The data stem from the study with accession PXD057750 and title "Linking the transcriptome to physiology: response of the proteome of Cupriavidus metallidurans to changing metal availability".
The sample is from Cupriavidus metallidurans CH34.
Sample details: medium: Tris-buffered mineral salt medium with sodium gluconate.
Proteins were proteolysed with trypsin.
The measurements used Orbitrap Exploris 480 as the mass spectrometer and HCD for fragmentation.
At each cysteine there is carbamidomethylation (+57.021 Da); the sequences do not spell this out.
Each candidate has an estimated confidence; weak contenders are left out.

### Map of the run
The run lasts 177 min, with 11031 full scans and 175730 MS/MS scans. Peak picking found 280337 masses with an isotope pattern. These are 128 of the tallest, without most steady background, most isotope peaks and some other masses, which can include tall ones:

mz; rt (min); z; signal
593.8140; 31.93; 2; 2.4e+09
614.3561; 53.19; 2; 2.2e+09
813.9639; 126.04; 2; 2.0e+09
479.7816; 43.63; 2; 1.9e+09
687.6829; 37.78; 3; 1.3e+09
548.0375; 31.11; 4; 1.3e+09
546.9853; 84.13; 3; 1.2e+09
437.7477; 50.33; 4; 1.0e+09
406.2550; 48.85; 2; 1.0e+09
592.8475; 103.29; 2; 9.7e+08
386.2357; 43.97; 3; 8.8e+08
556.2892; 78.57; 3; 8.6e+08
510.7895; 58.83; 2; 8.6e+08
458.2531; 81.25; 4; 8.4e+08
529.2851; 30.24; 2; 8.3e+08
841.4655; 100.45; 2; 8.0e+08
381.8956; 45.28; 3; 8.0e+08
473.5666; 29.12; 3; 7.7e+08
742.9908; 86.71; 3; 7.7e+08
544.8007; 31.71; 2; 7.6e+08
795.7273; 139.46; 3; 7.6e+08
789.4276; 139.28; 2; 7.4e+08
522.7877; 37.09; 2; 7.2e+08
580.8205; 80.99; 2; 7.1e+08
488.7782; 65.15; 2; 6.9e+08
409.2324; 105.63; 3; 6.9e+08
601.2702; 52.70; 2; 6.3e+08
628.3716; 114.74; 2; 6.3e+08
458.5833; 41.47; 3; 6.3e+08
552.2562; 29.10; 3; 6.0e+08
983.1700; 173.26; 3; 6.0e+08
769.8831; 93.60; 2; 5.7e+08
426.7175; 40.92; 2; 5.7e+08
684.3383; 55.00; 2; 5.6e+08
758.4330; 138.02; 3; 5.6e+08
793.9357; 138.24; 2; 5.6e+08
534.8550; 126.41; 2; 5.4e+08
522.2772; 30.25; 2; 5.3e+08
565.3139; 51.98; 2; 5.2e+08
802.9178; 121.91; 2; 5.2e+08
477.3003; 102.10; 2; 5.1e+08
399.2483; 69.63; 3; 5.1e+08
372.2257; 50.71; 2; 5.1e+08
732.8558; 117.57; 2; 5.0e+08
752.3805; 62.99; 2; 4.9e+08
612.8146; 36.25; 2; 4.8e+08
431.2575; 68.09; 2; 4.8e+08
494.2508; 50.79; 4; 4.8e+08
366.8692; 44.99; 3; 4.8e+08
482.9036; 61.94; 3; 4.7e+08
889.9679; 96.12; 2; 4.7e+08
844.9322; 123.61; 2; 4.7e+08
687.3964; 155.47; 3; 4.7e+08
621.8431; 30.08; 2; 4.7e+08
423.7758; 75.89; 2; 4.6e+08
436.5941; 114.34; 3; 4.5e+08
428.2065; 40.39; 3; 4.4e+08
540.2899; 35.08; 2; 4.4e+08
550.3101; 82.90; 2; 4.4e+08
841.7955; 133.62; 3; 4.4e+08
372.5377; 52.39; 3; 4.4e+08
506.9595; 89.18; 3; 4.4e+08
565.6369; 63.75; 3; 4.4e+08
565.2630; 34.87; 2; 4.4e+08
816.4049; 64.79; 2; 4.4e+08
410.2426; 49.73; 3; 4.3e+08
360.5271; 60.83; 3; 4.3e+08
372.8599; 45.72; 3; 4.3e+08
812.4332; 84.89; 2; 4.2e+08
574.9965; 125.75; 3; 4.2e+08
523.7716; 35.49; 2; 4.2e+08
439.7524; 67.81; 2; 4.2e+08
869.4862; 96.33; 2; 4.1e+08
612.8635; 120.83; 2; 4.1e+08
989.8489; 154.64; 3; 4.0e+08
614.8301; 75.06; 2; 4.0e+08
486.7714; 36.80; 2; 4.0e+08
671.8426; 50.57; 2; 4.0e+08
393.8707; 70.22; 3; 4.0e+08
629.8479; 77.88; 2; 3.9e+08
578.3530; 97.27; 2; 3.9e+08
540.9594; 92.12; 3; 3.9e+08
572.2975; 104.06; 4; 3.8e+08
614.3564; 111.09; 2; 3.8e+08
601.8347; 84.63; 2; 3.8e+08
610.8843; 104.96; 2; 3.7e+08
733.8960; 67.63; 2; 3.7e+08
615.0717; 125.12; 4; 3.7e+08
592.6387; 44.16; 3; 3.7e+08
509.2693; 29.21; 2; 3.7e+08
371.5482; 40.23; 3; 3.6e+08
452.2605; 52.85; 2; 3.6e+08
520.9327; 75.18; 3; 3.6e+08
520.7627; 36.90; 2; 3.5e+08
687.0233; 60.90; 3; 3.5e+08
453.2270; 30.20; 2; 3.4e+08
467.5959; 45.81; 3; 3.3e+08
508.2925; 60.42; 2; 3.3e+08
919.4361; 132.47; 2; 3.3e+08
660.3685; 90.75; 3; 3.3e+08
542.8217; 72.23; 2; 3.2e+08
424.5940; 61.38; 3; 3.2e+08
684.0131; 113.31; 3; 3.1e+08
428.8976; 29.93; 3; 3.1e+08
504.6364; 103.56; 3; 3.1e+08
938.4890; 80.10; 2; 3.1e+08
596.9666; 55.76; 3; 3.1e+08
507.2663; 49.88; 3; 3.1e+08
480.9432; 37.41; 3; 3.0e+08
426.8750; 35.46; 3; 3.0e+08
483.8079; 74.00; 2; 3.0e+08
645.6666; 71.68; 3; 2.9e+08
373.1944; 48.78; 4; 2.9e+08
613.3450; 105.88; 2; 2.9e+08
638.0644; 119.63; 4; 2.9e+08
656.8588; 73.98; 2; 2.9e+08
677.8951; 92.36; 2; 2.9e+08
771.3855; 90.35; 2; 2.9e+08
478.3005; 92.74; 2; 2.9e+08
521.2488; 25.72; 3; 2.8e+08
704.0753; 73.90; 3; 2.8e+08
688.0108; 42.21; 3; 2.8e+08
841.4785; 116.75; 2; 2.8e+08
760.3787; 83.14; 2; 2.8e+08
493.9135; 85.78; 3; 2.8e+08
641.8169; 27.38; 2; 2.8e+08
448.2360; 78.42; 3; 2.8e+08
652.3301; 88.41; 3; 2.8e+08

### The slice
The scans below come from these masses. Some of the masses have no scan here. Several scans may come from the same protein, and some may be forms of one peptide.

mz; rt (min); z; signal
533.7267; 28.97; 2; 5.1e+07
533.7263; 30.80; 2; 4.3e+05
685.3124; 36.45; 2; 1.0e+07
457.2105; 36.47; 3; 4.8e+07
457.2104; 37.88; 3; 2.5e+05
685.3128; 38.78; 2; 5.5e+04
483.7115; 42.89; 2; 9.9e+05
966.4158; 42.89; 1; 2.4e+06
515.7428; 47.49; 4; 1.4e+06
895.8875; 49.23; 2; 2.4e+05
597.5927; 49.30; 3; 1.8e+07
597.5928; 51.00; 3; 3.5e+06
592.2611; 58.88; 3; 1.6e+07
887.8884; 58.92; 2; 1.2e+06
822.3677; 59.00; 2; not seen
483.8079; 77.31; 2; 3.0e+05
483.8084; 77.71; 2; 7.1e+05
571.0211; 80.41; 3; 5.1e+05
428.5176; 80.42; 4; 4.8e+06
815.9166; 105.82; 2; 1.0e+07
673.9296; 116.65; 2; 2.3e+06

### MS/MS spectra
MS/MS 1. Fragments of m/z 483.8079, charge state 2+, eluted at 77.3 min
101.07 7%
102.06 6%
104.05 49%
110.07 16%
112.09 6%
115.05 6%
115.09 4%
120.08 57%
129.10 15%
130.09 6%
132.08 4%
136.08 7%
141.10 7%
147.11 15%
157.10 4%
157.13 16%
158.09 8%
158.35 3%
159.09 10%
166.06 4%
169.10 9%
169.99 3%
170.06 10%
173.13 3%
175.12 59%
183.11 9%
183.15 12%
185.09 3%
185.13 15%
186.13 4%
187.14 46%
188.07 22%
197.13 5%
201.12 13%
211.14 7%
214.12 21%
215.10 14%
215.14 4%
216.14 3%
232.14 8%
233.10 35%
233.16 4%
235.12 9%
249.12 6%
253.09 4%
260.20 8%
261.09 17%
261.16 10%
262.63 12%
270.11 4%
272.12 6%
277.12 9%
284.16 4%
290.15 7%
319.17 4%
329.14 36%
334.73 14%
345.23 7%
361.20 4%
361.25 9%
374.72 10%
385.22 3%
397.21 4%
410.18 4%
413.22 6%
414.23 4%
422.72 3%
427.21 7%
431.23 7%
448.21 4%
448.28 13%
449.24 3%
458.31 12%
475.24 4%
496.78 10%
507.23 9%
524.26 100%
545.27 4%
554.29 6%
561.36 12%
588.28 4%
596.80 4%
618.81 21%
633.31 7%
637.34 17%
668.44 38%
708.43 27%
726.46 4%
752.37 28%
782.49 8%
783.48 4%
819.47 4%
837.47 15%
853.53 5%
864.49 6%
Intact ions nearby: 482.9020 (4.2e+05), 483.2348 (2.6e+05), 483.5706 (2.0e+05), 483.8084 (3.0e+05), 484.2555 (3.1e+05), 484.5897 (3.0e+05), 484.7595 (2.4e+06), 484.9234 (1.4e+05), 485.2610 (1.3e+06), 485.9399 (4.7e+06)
Labelled peaks: y1+ +R at 175.12, y2+ +G at 232.14, y3+ +I at 345.23, y4+ +L at 458.31, y6+ +PI at 668.44, y6++ at 334.73, y7+ +N at 782.49, y8+ +A at 853.53, b2+ +LA at 185.13, y1-NH3+ at 158.09, a2+ at 157.13, R-NH3 immonium at 112.09
Peptide candidates:
- LANPILIGR, very strong, 99%
From: Fused malic enzyme oxidoreductase phosphotransacetylase (maeB1, Q1LIV8)

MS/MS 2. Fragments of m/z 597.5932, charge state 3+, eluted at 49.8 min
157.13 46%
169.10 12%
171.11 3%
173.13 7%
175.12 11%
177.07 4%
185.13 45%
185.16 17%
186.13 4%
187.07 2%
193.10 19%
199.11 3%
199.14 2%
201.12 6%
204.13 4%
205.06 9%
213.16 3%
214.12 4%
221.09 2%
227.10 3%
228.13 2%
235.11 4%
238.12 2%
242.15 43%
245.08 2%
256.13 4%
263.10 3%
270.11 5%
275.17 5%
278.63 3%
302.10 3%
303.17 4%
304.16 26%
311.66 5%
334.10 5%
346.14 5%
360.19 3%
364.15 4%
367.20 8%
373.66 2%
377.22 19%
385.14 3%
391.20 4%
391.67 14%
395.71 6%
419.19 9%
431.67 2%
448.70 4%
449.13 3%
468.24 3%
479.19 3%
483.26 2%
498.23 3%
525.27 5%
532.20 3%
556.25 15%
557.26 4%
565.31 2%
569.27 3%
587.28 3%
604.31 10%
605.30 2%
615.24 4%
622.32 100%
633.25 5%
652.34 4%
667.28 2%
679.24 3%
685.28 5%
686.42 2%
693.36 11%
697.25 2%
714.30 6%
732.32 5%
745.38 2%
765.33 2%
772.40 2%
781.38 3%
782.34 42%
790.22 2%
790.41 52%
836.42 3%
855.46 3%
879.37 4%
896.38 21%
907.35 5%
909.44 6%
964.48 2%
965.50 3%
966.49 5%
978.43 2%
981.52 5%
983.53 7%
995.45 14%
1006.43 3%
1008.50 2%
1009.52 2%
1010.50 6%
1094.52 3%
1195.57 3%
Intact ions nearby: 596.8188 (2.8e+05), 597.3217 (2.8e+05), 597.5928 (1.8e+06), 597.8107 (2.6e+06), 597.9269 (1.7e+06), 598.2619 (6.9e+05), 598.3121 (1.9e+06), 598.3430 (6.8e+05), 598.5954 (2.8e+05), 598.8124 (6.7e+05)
Labelled peaks: y1+ +R at 175.12, y2+ +E at 304.16, y3+ +D at 419.19, y4+ +H at 556.25, y4++ at 278.63, y5+ +E at 685.28, y6+ +P at 782.34, y6++ at 391.67, y7+ +N at 896.38, y7++ at 448.70, y8+ +V at 995.45, y8++ at 498.23, y9+ +V at 1094.52, y10+ +T at 1195.57, b2+ +M(ox)G at 205.06, b3+ +E at 334.10, b4+ +D at 449.13, b6+ +FT at 697.25, y5-H2O+ at 667.28, y7-NH3+ at 879.37, y8-NH3+ at 978.43, b3-CH4SO+ at 270.11, b4-CH4SO+ at 385.14, b5-CH4SO+ at 532.20, b6-CH4SO+ at 633.25, b6-H2O+ at 679.24, b7-CH4SO+ at 732.32, a2+ at 177.07, GED internal at 302.10, DFT-H2O internal at 346.14, DFT internal at 364.15, PEHD internal at 479.19
Peptide candidates:
- M(ox)GEDFTVVNPEHDER, very strong, 99%
From: Fused malic enzyme oxidoreductase phosphotransacetylase (maeB1, Q1LIV8)

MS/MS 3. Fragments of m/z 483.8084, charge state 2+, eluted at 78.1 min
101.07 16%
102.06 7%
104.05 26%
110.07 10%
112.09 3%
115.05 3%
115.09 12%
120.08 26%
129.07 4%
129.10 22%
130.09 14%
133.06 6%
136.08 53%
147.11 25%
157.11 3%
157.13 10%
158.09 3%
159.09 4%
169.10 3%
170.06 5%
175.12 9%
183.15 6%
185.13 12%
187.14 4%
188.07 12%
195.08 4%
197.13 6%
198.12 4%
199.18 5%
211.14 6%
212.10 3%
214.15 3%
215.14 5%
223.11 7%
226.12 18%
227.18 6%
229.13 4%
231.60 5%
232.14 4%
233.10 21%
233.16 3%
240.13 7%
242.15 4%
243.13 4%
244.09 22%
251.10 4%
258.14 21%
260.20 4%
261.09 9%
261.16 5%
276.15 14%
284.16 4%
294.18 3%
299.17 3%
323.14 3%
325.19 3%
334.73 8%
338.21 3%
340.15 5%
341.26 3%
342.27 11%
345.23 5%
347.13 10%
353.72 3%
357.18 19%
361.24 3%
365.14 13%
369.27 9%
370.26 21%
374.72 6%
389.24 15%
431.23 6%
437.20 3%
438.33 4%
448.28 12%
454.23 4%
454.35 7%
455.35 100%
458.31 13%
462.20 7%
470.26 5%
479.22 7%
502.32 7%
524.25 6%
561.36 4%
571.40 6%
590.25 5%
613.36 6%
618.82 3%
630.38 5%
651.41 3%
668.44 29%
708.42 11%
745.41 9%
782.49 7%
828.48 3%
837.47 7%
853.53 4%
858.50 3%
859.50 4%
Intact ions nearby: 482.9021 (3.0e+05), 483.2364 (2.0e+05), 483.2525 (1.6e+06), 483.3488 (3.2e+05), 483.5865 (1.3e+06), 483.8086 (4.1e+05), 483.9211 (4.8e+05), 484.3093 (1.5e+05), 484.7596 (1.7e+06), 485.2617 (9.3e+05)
Same precursor as scan 1. Recurring here: scan 1's y1+, y2+, y3+, y4+, y6+, y6++, y7+ and y8+.
Labelled peaks: y1+ +R at 175.12, y2+ +G at 232.14, y3+ +I at 345.23, y4+ +L at 458.31, y5+ +I at 571.40, y6+ +P at 668.44, y6++ at 334.73, y7+ +N at 782.49, y8+ +A at 853.53, b2+ +LA at 185.13, b3+ +N at 299.17, y1-H2O+ at 157.11, y1-NH3+ at 158.09, y6-NH3+ at 651.41, a2+ at 157.13, R-NH3 immonium at 112.09
Peptide candidates:
- LANPILIGR, strong, 90%
From: Fused malic enzyme oxidoreductase phosphotransacetylase (maeB1, Q1LIV8)

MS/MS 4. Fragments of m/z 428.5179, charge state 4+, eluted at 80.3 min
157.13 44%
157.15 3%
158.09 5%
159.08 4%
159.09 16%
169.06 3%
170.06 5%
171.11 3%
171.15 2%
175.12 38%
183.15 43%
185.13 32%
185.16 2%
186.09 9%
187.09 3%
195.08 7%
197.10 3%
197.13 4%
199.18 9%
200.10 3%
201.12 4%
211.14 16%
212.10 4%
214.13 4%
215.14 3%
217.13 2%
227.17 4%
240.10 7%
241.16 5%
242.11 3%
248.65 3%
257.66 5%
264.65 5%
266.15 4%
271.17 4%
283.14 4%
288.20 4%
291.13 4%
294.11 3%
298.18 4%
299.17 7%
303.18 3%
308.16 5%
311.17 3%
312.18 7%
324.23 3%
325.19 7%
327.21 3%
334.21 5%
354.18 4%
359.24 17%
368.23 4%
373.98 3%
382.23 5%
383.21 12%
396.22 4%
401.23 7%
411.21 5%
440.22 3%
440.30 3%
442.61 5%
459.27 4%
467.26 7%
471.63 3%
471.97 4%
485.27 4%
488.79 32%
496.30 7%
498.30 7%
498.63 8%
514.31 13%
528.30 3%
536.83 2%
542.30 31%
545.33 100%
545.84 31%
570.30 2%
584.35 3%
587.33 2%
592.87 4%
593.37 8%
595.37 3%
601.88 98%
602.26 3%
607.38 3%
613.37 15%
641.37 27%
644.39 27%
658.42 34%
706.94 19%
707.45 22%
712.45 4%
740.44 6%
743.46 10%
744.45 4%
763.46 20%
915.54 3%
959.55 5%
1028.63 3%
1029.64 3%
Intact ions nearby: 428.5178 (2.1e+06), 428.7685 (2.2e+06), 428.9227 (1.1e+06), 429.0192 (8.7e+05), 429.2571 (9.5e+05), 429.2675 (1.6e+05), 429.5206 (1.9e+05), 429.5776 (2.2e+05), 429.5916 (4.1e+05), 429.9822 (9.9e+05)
Relative to scan 3, this peptide measures about 744.44 Da heavier. The peaks in common include scan 3's b2+, b3+ and y1+. Shifted by that mass, divided by the ion's charge: scan 3's y6++ to 706.94 (y13++ here).
Labelled peaks: y1+ +R at 175.12, y2+ +H at 312.18, y3+ +A at 383.21, y4+ +L at 496.30, y4++ at 248.65, y5+ +V at 595.37, y7+ +PA at 763.46, y7++ at 382.23, y9++ +GR at 488.79, y11++ +LI at 601.88, y12++ +I at 658.42, y13++ +P at 706.94, y13+++ at 471.63, b2+ +LA at 185.13, b3+ +N at 299.17, b4+ +P at 396.22, y1-NH3+ at 158.09, y9-NH3+ at 959.55, y11-NH3++ at 593.37, b10-NH3+ at 1028.63, a2+ at 157.13, a3+ at 271.17, a4+ at 368.23, IG internal at 171.11, PI-CO internal at 183.15, AN internal at 186.09, IL-CO internal at 199.18, PI internal at 211.14, NP internal at 212.10, GR internal at 214.13, IL internal at 227.17, ANP internal at 283.14, PIL internal at 324.23, NPI internal at 325.19, IGR internal at 327.21, LIGR internal at 440.30, y13+++ isotope at 471.97, y13++ isotope at 707.45
Peptide candidates:
- LANPILIGRPAVLAHR, very strong, 99%
From: Fused malic enzyme oxidoreductase phosphotransacetylase (maeB1, Q1LIV8)

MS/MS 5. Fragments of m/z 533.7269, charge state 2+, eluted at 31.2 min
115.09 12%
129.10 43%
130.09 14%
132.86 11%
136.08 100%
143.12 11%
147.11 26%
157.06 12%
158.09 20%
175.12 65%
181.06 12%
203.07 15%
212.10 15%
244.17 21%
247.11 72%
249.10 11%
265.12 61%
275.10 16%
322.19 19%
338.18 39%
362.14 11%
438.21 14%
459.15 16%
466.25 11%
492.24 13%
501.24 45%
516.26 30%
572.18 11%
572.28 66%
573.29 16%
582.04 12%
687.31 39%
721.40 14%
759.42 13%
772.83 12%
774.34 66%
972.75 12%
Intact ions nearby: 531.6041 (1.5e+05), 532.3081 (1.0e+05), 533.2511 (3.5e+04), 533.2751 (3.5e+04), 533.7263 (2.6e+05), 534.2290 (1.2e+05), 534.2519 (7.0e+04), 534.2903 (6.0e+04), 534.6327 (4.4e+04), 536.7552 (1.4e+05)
Labelled peaks: y1+ +R at 175.12, y2+ +Y at 338.18, y3+ +Y at 501.24, y4+ +A at 572.28, y5+ +D at 687.31, y6+ +S at 774.34, y1-NH3+ at 158.09, b2-H2O+ at 275.10, b3-H2O+ at 362.14, a2+ at 265.12, SD internal at 203.07, Y immonium at 136.08
Peptide candidates:
- EYSDAYYR, very strong, 99%
From: Fused malic enzyme oxidoreductase phosphotransacetylase (maeB1, Q1LIV8)

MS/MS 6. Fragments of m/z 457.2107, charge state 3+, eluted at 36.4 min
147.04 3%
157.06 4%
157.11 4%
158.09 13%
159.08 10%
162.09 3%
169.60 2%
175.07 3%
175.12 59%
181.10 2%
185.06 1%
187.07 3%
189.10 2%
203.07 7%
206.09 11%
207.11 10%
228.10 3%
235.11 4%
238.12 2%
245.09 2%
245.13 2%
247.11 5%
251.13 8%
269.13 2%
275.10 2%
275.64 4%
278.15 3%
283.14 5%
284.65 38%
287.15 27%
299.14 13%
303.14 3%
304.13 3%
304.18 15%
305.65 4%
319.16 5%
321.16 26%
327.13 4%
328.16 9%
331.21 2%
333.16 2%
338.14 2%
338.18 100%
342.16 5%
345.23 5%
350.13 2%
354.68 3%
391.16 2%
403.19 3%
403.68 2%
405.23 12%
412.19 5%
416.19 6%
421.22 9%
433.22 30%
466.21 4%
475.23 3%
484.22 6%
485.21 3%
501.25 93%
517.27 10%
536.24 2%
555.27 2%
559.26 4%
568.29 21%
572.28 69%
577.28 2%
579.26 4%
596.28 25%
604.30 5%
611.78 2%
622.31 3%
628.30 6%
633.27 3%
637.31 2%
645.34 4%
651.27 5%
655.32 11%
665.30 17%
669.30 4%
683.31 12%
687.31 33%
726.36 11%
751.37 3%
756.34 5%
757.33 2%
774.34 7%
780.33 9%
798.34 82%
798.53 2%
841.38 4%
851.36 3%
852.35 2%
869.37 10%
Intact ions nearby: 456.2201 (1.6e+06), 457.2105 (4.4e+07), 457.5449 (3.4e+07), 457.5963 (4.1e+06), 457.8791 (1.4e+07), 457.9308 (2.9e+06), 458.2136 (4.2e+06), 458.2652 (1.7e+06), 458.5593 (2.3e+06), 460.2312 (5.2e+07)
Relative to scan 5, the neutral mass is about 303.17 Da heavier. Shared peaks include that scan's y1+, y2+, y3+, y4+, y5+ and y6+.
Labelled peaks: y1+ +R at 175.12, y2+ +Y at 338.18, y2++ at 169.60, y3+ +Y at 501.25, y3++ at 251.13, y4+ +A at 572.28, y5+ +D at 687.31, y6+ +S at 774.34, y9++ +REY at 611.78, b2+ +FR at 304.18, b3+ +E at 433.22, b4+ +Y at 596.28, b5+ +S at 683.31, b5++ at 342.16, b6+ +D at 798.34, b7+ +A at 869.37, y1-H2O+ at 157.11, y1-NH3+ at 158.09, y2-NH3+ at 321.16, y3-NH3+ at 484.22, y5-H2O+ at 669.30, y6-H2O+ at 756.34, b2-NH3+ at 287.15, b3-NH3+ at 416.19, b5-H2O+ at 665.30, b5-H2O++ at 333.16, b6-H2O+ at 780.33, b6-NH3++ at 391.16, b7-H2O+ at 851.36, b7-NH3+ at 852.35, a3+ at 405.23, a4+ at 568.29, a5+ at 655.32, a7+ at 841.38, DA-CO internal at 159.08, SD-CO internal at 175.07, SD-H2O internal at 185.06, DA internal at 187.07, SD internal at 203.07, AY-CO internal at 207.11, AY internal at 235.11, YY-CO internal at 299.14, YY internal at 327.13, DAY internal at 350.13
Peptide candidates:
- FREYSDAYYR, very strong, 99%
From: Fused malic enzyme oxidoreductase phosphotransacetylase (maeB1, Q1LIV8)

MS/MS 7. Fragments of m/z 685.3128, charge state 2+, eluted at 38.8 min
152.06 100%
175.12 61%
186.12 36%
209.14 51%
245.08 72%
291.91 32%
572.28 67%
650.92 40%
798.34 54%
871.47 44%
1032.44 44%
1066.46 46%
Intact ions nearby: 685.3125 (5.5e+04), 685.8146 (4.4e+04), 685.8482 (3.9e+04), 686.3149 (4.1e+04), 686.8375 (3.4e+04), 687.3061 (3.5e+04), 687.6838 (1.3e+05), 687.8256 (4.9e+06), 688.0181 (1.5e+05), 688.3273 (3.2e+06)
The same neutral mass as scan 6, in a different charge state, but 2 min later. Shared peaks include scan 6's b6+, y1+ and y4+.
Labelled peaks: y1+ +R at 175.12, y4+ +AYY at 572.28, y8+ at 1066.46, b6+ at 798.34, b8+ +AY at 1032.44
Peptide candidates:
- FREYSDAYYR, strong, 90%
From: Fused malic enzyme oxidoreductase phosphotransacetylase (maeB1, Q1LIV8)

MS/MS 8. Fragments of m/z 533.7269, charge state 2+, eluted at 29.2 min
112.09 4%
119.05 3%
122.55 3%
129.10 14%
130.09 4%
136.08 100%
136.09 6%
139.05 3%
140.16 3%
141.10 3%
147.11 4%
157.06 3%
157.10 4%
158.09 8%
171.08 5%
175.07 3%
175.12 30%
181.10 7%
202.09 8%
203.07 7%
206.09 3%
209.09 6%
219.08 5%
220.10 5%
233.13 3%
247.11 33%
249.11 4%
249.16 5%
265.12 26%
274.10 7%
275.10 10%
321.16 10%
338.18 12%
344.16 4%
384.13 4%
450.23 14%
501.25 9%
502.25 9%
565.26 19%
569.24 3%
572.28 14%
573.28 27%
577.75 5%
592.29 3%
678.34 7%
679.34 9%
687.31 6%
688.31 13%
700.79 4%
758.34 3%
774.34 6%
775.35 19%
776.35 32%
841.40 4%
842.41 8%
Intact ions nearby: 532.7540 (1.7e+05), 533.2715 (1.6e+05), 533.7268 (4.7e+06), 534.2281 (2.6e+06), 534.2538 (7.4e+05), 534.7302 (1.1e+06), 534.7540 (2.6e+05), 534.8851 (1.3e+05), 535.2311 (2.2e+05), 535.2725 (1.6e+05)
The same precursor as scan 5, but 2 min earlier. Shared peaks include that scan's y1+, y2+, y3+, y4+, y5+ and y6+.
Labelled peaks: y1+ +R at 175.12, y2+ +Y at 338.18, y3+ +Y at 501.25, y4+ +A at 572.28, y5+ +D at 687.31, y6+ +S at 774.34, y1-NH3+ at 158.09, y2-NH3+ at 321.16, b2-H2O+ at 275.10, a2+ at 265.12, SD-CO internal at 175.07, SD internal at 203.07, SDA internal at 274.10, R-NH3 immonium at 112.09, Y immonium at 136.08
Peptide candidates:
- EYSDAYYR, very strong, 99%
From: Fused malic enzyme oxidoreductase phosphotransacetylase (maeB1, Q1LIV8)

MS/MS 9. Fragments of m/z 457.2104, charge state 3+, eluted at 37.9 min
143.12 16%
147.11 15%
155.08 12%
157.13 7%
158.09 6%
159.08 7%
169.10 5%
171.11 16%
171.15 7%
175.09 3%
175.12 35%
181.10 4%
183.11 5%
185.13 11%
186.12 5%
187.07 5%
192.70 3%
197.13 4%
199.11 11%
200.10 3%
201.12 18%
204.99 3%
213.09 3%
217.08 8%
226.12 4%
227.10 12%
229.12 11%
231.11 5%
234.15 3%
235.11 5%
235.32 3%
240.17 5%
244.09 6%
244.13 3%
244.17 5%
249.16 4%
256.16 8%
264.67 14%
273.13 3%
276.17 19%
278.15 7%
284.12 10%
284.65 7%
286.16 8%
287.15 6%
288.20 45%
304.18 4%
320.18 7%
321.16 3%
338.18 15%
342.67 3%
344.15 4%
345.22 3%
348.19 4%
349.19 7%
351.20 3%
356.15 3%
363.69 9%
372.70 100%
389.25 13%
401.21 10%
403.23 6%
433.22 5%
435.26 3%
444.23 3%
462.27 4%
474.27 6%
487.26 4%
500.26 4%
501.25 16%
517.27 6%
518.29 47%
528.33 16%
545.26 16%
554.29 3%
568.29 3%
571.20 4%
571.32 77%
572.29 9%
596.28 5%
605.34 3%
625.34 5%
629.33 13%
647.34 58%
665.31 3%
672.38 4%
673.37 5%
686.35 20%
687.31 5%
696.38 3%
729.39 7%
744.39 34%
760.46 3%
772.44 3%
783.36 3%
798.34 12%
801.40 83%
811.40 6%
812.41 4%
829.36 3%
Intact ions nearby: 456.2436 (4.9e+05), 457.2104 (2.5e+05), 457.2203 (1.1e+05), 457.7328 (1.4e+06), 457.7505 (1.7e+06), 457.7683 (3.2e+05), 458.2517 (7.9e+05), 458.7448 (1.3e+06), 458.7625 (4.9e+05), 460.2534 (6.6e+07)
Same precursor as scan 6. The peaks in common include scan 6's b3+, b4+, b6+, y1+, y2+, y3+, y4+ and y5+.
Labelled peaks: y1+ +R at 175.12, y2+ +Y at 338.18, y3+ +Y at 501.25, y4+ +A at 572.29, y5+ +D at 687.31, b2+ +FR at 304.18, b3+ +E at 433.22, b4+ +Y at 596.28, b6+ +SD at 798.34, y1-NH3+ at 158.09, y2-NH3+ at 321.16, b2-H2O+ at 286.16, b2-NH3+ at 287.15, b5-H2O+ at 665.31, a4+ at 568.29
Peptide candidates:
- FREYSDAYYR, strong, 90%
From: Fused malic enzyme oxidoreductase phosphotransacetylase (maeB1, Q1LIV8)
Probable co-eluting peptide: LGPEEITR [z=2] - b2+ at 171.11, y2+ at 276.17, y3+ at 389.25, y4+ at 518.29, y5+ at 647.34, y6+ at 744.39

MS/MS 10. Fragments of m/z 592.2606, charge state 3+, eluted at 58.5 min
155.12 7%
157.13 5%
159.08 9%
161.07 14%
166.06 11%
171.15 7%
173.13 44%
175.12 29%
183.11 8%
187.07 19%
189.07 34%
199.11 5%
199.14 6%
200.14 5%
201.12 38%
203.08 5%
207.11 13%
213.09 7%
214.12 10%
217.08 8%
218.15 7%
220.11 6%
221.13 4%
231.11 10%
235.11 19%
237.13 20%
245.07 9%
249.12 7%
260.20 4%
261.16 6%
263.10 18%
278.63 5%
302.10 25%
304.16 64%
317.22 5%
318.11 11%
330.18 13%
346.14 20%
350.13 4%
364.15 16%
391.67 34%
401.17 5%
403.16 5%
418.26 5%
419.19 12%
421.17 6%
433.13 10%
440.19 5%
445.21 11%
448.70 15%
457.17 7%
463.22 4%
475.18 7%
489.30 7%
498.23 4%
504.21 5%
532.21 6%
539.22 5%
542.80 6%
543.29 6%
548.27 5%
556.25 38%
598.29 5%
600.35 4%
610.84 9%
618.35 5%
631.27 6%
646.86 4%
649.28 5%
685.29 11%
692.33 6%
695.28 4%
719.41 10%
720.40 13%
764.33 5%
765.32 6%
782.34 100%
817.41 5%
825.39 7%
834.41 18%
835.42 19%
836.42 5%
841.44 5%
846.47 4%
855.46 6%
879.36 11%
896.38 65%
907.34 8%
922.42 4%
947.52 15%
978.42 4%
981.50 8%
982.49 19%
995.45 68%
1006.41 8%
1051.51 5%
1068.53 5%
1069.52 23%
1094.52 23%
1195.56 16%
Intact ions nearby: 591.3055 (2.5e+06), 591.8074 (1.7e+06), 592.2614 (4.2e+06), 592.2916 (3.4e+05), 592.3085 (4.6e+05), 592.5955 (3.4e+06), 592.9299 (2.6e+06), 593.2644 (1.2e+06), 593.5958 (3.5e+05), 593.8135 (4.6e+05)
Relative to scan 2, this peptide measures about 16.00 Da lighter. Recurring here: scan 2's y6+, y6++, y7+, y7++, y8+, y8++, y9+ and y10+. Moved by the same mass: scan 2's b2+ to 189.07, b3+ to 318.11, b4+ to 433.13.
Labelled peaks: y1+ +R at 175.12, y2+ +E at 304.16, y3+ +D at 419.19, y4+ +H at 556.25, y4++ at 278.63, y5+ +E at 685.29, y6+ +P at 782.34, y6++ at 391.67, y7+ +N at 896.38, y7++ at 448.70, y8+ +V at 995.45, y8++ at 498.23, y9+ +V at 1094.52, y10+ +T at 1195.56, y10++ at 598.29, b2+ +MG at 189.07, b3+ +E at 318.11, b4+ +D at 433.13, y4-NH3+ at 539.22, y6-H2O+ at 764.33, y6-NH3+ at 765.32, y7-NH3+ at 879.36, y7-NH3++ at 440.19, y8-NH3+ at 978.42, a2+ at 161.07, GE-CO internal at 159.08, VV-CO internal at 171.15, GE internal at 187.07, VV internal at 199.14, VN internal at 214.12, FT-CO internal at 221.13, FT-H2O internal at 231.11, DF-CO internal at 235.11, FT internal at 249.12, DF internal at 263.10, GED internal at 302.10, DFT-H2O internal at 346.14, DFT internal at 364.15
Peptide candidates:
- MGEDFTVVNPEHDER, very strong, 99%
From: Fused malic enzyme oxidoreductase phosphotransacetylase (maeB1, Q1LIV8)
Probable co-eluting peptide: LSFDTEATVAK [z=2] - b2+ at 201.12, y2+ at 218.15, y3+ at 317.22, y4+ at 418.26, b4+ at 463.22, y5+ at 489.30, y6+ at 618.35

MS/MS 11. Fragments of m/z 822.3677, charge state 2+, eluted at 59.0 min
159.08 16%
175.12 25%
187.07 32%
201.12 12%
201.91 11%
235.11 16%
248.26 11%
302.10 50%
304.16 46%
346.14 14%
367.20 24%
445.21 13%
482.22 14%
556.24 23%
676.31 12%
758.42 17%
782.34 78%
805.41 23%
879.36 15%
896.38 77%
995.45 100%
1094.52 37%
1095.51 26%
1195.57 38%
Relative to scan 10, the neutral mass is about 131.04 Da lighter. Shared peaks include scan 10's y1+, y2+, y4+, y6+, y7+, y8+, y9+ and y10+. Moved by the same mass: scan 10's b3+ to 187.07 (b2+ here), b4+ to 302.10 (b3+ here).
Labelled peaks: y1+ +R at 175.12, y2+ +E at 304.16, y4+ +HD at 556.24, y6+ +PE at 782.34, y7+ +N at 896.38, y8+ +V at 995.45, y9+ +V at 1094.52, y10+ +T at 1195.57, b2+ +GE at 187.07, b3+ +D at 302.10, y7-NH3+ at 879.36, a2+ at 159.08, TV internal at 201.12
Peptide candidates:
- GEDFTVVNPEHDER, very strong, 99%
From: Fused malic enzyme oxidoreductase phosphotransacetylase (maeB1, Q1LIV8)

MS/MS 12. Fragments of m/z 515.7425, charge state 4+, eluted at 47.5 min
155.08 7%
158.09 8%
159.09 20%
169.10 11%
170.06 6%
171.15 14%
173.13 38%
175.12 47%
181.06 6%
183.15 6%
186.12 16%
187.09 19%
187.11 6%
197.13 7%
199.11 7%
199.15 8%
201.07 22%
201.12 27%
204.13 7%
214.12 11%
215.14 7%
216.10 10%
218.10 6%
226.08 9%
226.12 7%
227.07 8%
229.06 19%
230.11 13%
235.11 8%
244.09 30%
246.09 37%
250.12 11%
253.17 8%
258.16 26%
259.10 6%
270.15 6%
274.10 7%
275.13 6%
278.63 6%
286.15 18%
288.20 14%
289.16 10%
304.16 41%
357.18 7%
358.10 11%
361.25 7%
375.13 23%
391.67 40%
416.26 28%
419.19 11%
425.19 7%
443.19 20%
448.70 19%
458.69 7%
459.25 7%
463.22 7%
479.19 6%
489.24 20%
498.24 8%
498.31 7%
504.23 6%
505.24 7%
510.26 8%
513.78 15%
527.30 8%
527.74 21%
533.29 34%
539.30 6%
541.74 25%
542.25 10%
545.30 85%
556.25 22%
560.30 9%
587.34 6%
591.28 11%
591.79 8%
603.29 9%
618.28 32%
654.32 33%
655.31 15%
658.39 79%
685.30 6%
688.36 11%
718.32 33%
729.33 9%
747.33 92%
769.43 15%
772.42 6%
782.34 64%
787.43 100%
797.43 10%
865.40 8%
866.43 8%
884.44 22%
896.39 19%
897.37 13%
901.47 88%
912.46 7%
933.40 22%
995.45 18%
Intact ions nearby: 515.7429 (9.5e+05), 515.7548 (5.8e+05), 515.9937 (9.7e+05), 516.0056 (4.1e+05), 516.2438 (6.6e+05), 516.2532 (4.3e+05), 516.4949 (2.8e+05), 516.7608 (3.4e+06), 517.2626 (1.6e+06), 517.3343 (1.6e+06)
Against scan 2, the neutral mass is about 269.18 Da heavier. Shared peaks include that scan's y4++, y5+, y6+, y6++, y7+, y7++, y8+ and y8++. Moved by the same mass: that scan's b3+ to 603.29 (b5+ here), b4+ to 718.32 (b6+ here).
Labelled peaks: y1+ +R at 175.12, y2+ +E at 304.16, y3+ +D at 419.19, y4+ +H at 556.25, y4++ at 278.63, y5+ +E at 685.30, y6+ +P at 782.34, y6++ at 391.67, y7+ +N at 896.39, y7++ at 448.70, y8+ +V at 995.45, y8++ at 498.24, y12++ at 729.33, b5+ at 603.29, b6+ +D at 718.32, b7+ +F at 865.40, y1-NH3+ at 158.09, y2-H2O+ at 286.15, b2-NH3+ at 253.17, b5-CH4SO+ at 539.30, b6-CH4SO+ at 654.32, DFTV internal at 463.22, PEHD internal at 479.19
Peptide candidates:
- LRM(ox)GEDFTVVNPEHDER, very strong, 99%
From: Fused malic enzyme oxidoreductase phosphotransacetylase (maeB1, Q1LIV8)

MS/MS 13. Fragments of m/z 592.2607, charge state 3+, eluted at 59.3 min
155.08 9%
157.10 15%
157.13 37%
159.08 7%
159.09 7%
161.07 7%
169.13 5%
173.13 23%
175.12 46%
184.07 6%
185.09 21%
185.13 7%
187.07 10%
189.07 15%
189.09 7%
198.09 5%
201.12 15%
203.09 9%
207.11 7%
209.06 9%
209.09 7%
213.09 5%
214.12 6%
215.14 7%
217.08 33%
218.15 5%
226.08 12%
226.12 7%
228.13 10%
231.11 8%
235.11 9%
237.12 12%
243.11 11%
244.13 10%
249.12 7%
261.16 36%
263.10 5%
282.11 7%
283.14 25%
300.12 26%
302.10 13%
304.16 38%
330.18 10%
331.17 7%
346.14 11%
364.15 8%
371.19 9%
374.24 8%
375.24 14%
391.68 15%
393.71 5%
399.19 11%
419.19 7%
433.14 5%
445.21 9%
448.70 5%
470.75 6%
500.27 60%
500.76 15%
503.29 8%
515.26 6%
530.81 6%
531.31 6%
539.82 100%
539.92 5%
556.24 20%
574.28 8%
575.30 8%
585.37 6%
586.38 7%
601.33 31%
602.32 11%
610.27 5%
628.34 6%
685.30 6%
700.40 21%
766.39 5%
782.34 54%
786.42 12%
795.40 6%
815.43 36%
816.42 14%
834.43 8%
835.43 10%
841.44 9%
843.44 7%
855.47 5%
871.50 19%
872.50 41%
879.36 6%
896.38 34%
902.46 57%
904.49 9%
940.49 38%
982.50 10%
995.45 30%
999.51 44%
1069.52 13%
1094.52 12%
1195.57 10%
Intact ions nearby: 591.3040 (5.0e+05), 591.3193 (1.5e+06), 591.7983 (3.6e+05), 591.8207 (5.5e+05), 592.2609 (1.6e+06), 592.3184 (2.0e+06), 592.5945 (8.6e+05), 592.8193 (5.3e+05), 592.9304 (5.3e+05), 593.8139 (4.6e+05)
Same precursor as scan 10. Shared peaks include that scan's y5+, y6+, y6++, y7+, y7++, y8+, y9+ and y10+.
Labelled peaks: y1+ +R at 175.12, y2+ +E at 304.16, y3+ +D at 419.19, y4+ +H at 556.24, y5+ +E at 685.30, y6+ +P at 782.34, y6++ at 391.68, y7+ +N at 896.38, y7++ at 448.70, y8+ +V at 995.45, y9+ +V at 1094.52, y10+ +T at 1195.57, b2+ +MG at 189.07, b4+ +ED at 433.14, y7-NH3+ at 879.36, a2+ at 161.07, GED internal at 302.10, DFT-H2O internal at 346.14, DFT internal at 364.15
Peptide candidates:
- MGEDFTVVNPEHDER, very strong, 99%
From: Fused malic enzyme oxidoreductase phosphotransacetylase (maeB1, Q1LIV8)

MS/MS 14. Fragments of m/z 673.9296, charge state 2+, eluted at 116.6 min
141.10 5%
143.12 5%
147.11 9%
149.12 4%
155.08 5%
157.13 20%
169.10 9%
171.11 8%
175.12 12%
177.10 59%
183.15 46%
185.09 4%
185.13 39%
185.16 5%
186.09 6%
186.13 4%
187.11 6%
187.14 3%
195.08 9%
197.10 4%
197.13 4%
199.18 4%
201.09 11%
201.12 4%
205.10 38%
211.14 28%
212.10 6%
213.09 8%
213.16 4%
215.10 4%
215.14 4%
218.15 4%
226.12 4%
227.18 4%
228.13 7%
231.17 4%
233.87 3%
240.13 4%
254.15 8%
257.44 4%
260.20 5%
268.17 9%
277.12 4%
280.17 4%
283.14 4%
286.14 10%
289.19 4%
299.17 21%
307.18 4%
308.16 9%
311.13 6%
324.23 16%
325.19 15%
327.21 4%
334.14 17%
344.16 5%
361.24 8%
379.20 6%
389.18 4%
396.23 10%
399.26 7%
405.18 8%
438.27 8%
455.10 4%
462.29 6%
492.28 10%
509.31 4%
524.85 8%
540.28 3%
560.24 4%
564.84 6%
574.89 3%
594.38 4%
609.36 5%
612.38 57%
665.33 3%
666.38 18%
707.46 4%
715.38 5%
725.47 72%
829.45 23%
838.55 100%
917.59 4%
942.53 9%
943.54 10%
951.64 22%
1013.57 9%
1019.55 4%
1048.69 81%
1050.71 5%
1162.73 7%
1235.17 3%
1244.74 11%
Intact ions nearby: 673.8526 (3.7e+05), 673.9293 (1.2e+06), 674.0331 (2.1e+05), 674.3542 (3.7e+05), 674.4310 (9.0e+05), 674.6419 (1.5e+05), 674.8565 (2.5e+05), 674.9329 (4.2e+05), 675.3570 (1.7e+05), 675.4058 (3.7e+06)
Compared with scan 4, this peptide measures about 364.20 Da lighter. Shared peaks include scan 4's b2+, b3+ and b4+. Shifted by that mass, divided by the ion's charge: scan 4's y5+ to 231.17 (y2+ here), y7+ to 399.26 (y4+ here), y13++ to 524.85 (y10++ here).
Labelled peaks: y2+ +VL at 231.17, y4+ +PA at 399.26, y6+ +GR at 612.38, y7+ +I at 725.47, y8+ +L at 838.55, y9+ +I at 951.64, y10+ +P at 1048.69, y10++ at 524.85, y11+ +N at 1162.73, b2+ +LA at 185.13, b3+ +N at 299.17, b4+ +P at 396.23, b5+ +I at 509.31, y2-H2O+ at 213.16, b4-NH3+ at 379.20, b5-NH3+ at 492.28, a2+ at 157.13, PA-CO internal at 141.10, IG-CO internal at 143.12, PA internal at 169.10, IG internal at 171.11, PI-CO internal at 183.15, AN internal at 186.09, IL-CO internal at 199.18, PI internal at 211.14, NP internal at 212.10, IL internal at 227.18, PAV internal at 268.17, ANP internal at 283.14, PIL internal at 324.23, NPI internal at 325.19, NPIL internal at 438.27
Peptide candidates:
- LANPILIGRPAVL, very strong, 99%
From: Fused malic enzyme oxidoreductase phosphotransacetylase (maeB1, Q1LIV8)

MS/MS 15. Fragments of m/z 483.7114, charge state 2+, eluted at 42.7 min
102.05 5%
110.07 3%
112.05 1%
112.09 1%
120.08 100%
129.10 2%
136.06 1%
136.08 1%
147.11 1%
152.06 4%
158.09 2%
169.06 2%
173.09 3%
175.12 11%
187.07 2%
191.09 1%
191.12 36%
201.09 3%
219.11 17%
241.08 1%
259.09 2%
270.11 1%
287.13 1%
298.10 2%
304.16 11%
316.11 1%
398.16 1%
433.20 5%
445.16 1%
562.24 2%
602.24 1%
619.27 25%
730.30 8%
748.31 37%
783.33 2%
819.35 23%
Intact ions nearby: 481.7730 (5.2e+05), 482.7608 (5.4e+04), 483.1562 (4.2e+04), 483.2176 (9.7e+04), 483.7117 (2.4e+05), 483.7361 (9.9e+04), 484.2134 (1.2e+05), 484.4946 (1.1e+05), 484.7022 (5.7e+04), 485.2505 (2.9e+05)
Labelled peaks: y1+ +R at 175.12, y2+ +E at 304.16, y3+ +E at 433.20, y4+ +E at 562.24, y5+ +G at 619.27, y6+ +E at 748.31, y7+ +A at 819.35, b2+ +FA at 219.11, y1-NH3+ at 158.09, y2-NH3+ at 287.13, y5-NH3+ at 602.24, y6-H2O+ at 730.30, a2+ at 191.12, EG-H2O internal at 169.06, AE-CO internal at 173.09, EG internal at 187.07, AE internal at 201.09, EE-H2O internal at 241.08, EE internal at 259.09, EGE-H2O internal at 298.10, EGE internal at 316.11, EGEE internal at 445.16, E immonium at 102.05, R-NH3 immonium at 112.09, F immonium at 120.08
Peptide candidates:
- FAEGEEER, very strong, 99%
From: Fused malic enzyme oxidoreductase phosphotransacetylase (maeB1, Q1LIV8)

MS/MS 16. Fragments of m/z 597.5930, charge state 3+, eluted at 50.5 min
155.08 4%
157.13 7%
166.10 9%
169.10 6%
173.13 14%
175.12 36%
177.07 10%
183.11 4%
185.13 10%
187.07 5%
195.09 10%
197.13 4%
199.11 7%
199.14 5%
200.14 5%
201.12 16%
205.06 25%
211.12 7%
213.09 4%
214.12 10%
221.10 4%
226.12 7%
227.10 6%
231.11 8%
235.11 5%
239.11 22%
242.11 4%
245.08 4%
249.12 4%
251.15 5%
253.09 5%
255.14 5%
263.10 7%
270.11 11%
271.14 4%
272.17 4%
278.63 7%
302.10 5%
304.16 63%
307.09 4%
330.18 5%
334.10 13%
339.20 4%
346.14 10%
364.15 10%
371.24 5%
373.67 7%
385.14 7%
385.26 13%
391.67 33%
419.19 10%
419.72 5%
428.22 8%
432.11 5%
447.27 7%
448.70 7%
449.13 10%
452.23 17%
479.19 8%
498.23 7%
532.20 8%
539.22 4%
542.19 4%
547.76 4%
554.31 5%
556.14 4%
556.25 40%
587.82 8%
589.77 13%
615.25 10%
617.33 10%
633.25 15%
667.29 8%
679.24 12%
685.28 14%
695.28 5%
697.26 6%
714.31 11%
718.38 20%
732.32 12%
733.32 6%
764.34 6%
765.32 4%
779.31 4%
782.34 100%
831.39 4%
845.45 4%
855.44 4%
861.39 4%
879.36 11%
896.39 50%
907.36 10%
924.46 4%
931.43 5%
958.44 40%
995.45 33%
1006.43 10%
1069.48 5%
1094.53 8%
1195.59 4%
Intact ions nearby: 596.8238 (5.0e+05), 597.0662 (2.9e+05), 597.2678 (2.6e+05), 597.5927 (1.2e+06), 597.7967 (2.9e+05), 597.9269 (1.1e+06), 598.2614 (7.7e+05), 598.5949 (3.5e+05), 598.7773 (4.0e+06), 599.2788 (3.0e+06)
Same precursor as scan 2. Recurring here: scan 2's y5+, y6+, y6++, y7+, y7++, y8+, y8++ and y9+.
Labelled peaks: y1+ +R at 175.12, y2+ +E at 304.16, y3+ +D at 419.19, y4+ +H at 556.25, y4++ at 278.63, y5+ +E at 685.28, y6+ +P at 782.34, y6++ at 391.67, y7+ +N at 896.39, y7++ at 448.70, y8+ +V at 995.45, y8++ at 498.23, y9+ +V at 1094.53, y9++ at 547.76, b2+ +M(ox)G at 205.06, b3+ +E at 334.10, b4+ +D at 449.13, y4-NH3+ at 539.22, y5-H2O+ at 667.29, y6-H2O+ at 764.34, y6-NH3+ at 765.32, y7-NH3+ at 879.36, y10-NH3++ at 589.77, b3-CH4SO+ at 270.11, b4-CH4SO+ at 385.14, b5-CH4SO+ at 532.20, b6-CH4SO+ at 633.25, b6-H2O+ at 679.24, b7-CH4SO+ at 732.32, b8-CH4SO+ at 831.39, a2+ at 177.07, TV-CO internal at 173.13, TV-H2O internal at 183.11, GE internal at 187.07, PE-CO internal at 199.11, VV internal at 199.14, TV internal at 201.12, VN internal at 214.12, PE internal at 227.10, FT-H2O internal at 231.11, DF-CO internal at 235.11, ED internal at 245.08, FT internal at 249.12, HD internal at 253.09, DF internal at 263.10, GED internal at 302.10, DFT-H2O internal at 346.14, DFT internal at 364.15
Peptide candidates:
- M(ox)GEDFTVVNPEHDER, very strong, 99%
From: Fused malic enzyme oxidoreductase phosphotransacetylase (maeB1, Q1LIV8)

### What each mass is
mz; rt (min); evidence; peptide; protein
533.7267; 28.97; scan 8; EYSDAYYR; maeB1
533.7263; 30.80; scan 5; EYSDAYYR; maeB1
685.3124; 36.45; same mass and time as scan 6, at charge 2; FREYSDAYYR; maeB1
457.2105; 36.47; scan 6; FREYSDAYYR; maeB1
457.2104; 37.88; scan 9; FREYSDAYYR; maeB1
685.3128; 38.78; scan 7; FREYSDAYYR; maeB1
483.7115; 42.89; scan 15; FAEGEEER; maeB1
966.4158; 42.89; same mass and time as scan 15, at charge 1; FAEGEEER; maeB1
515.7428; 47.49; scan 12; LRM(ox)GEDFTVVNPEHDER; maeB1
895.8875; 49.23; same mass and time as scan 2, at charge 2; M(ox)GEDFTVVNPEHDER; maeB1
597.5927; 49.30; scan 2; M(ox)GEDFTVVNPEHDER; maeB1
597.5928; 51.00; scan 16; M(ox)GEDFTVVNPEHDER; maeB1
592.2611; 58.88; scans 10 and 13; MGEDFTVVNPEHDER; maeB1
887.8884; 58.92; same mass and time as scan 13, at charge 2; MGEDFTVVNPEHDER; maeB1
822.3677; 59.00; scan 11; GEDFTVVNPEHDER; maeB1
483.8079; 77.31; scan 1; LANPILIGR; maeB1
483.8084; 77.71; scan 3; LANPILIGR; maeB1
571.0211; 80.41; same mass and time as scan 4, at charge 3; LANPILIGRPAVLAHR; maeB1
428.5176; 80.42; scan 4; LANPILIGRPAVLAHR; maeB1
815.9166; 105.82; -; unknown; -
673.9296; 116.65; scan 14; LANPILIGRPAVL; maeB1

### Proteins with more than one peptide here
- Scans 1, 2, 3, 4, 5, 6, 7, 8, 9, 10, 11, 12, 13, 14, 15 and 16: 9 peptides of Fused malic enzyme oxidoreductase phosphotransacetylase (maeB1, Q1LIV8). These scans cover residues 552-559, 572-587 and 595-621 of its 861 residues.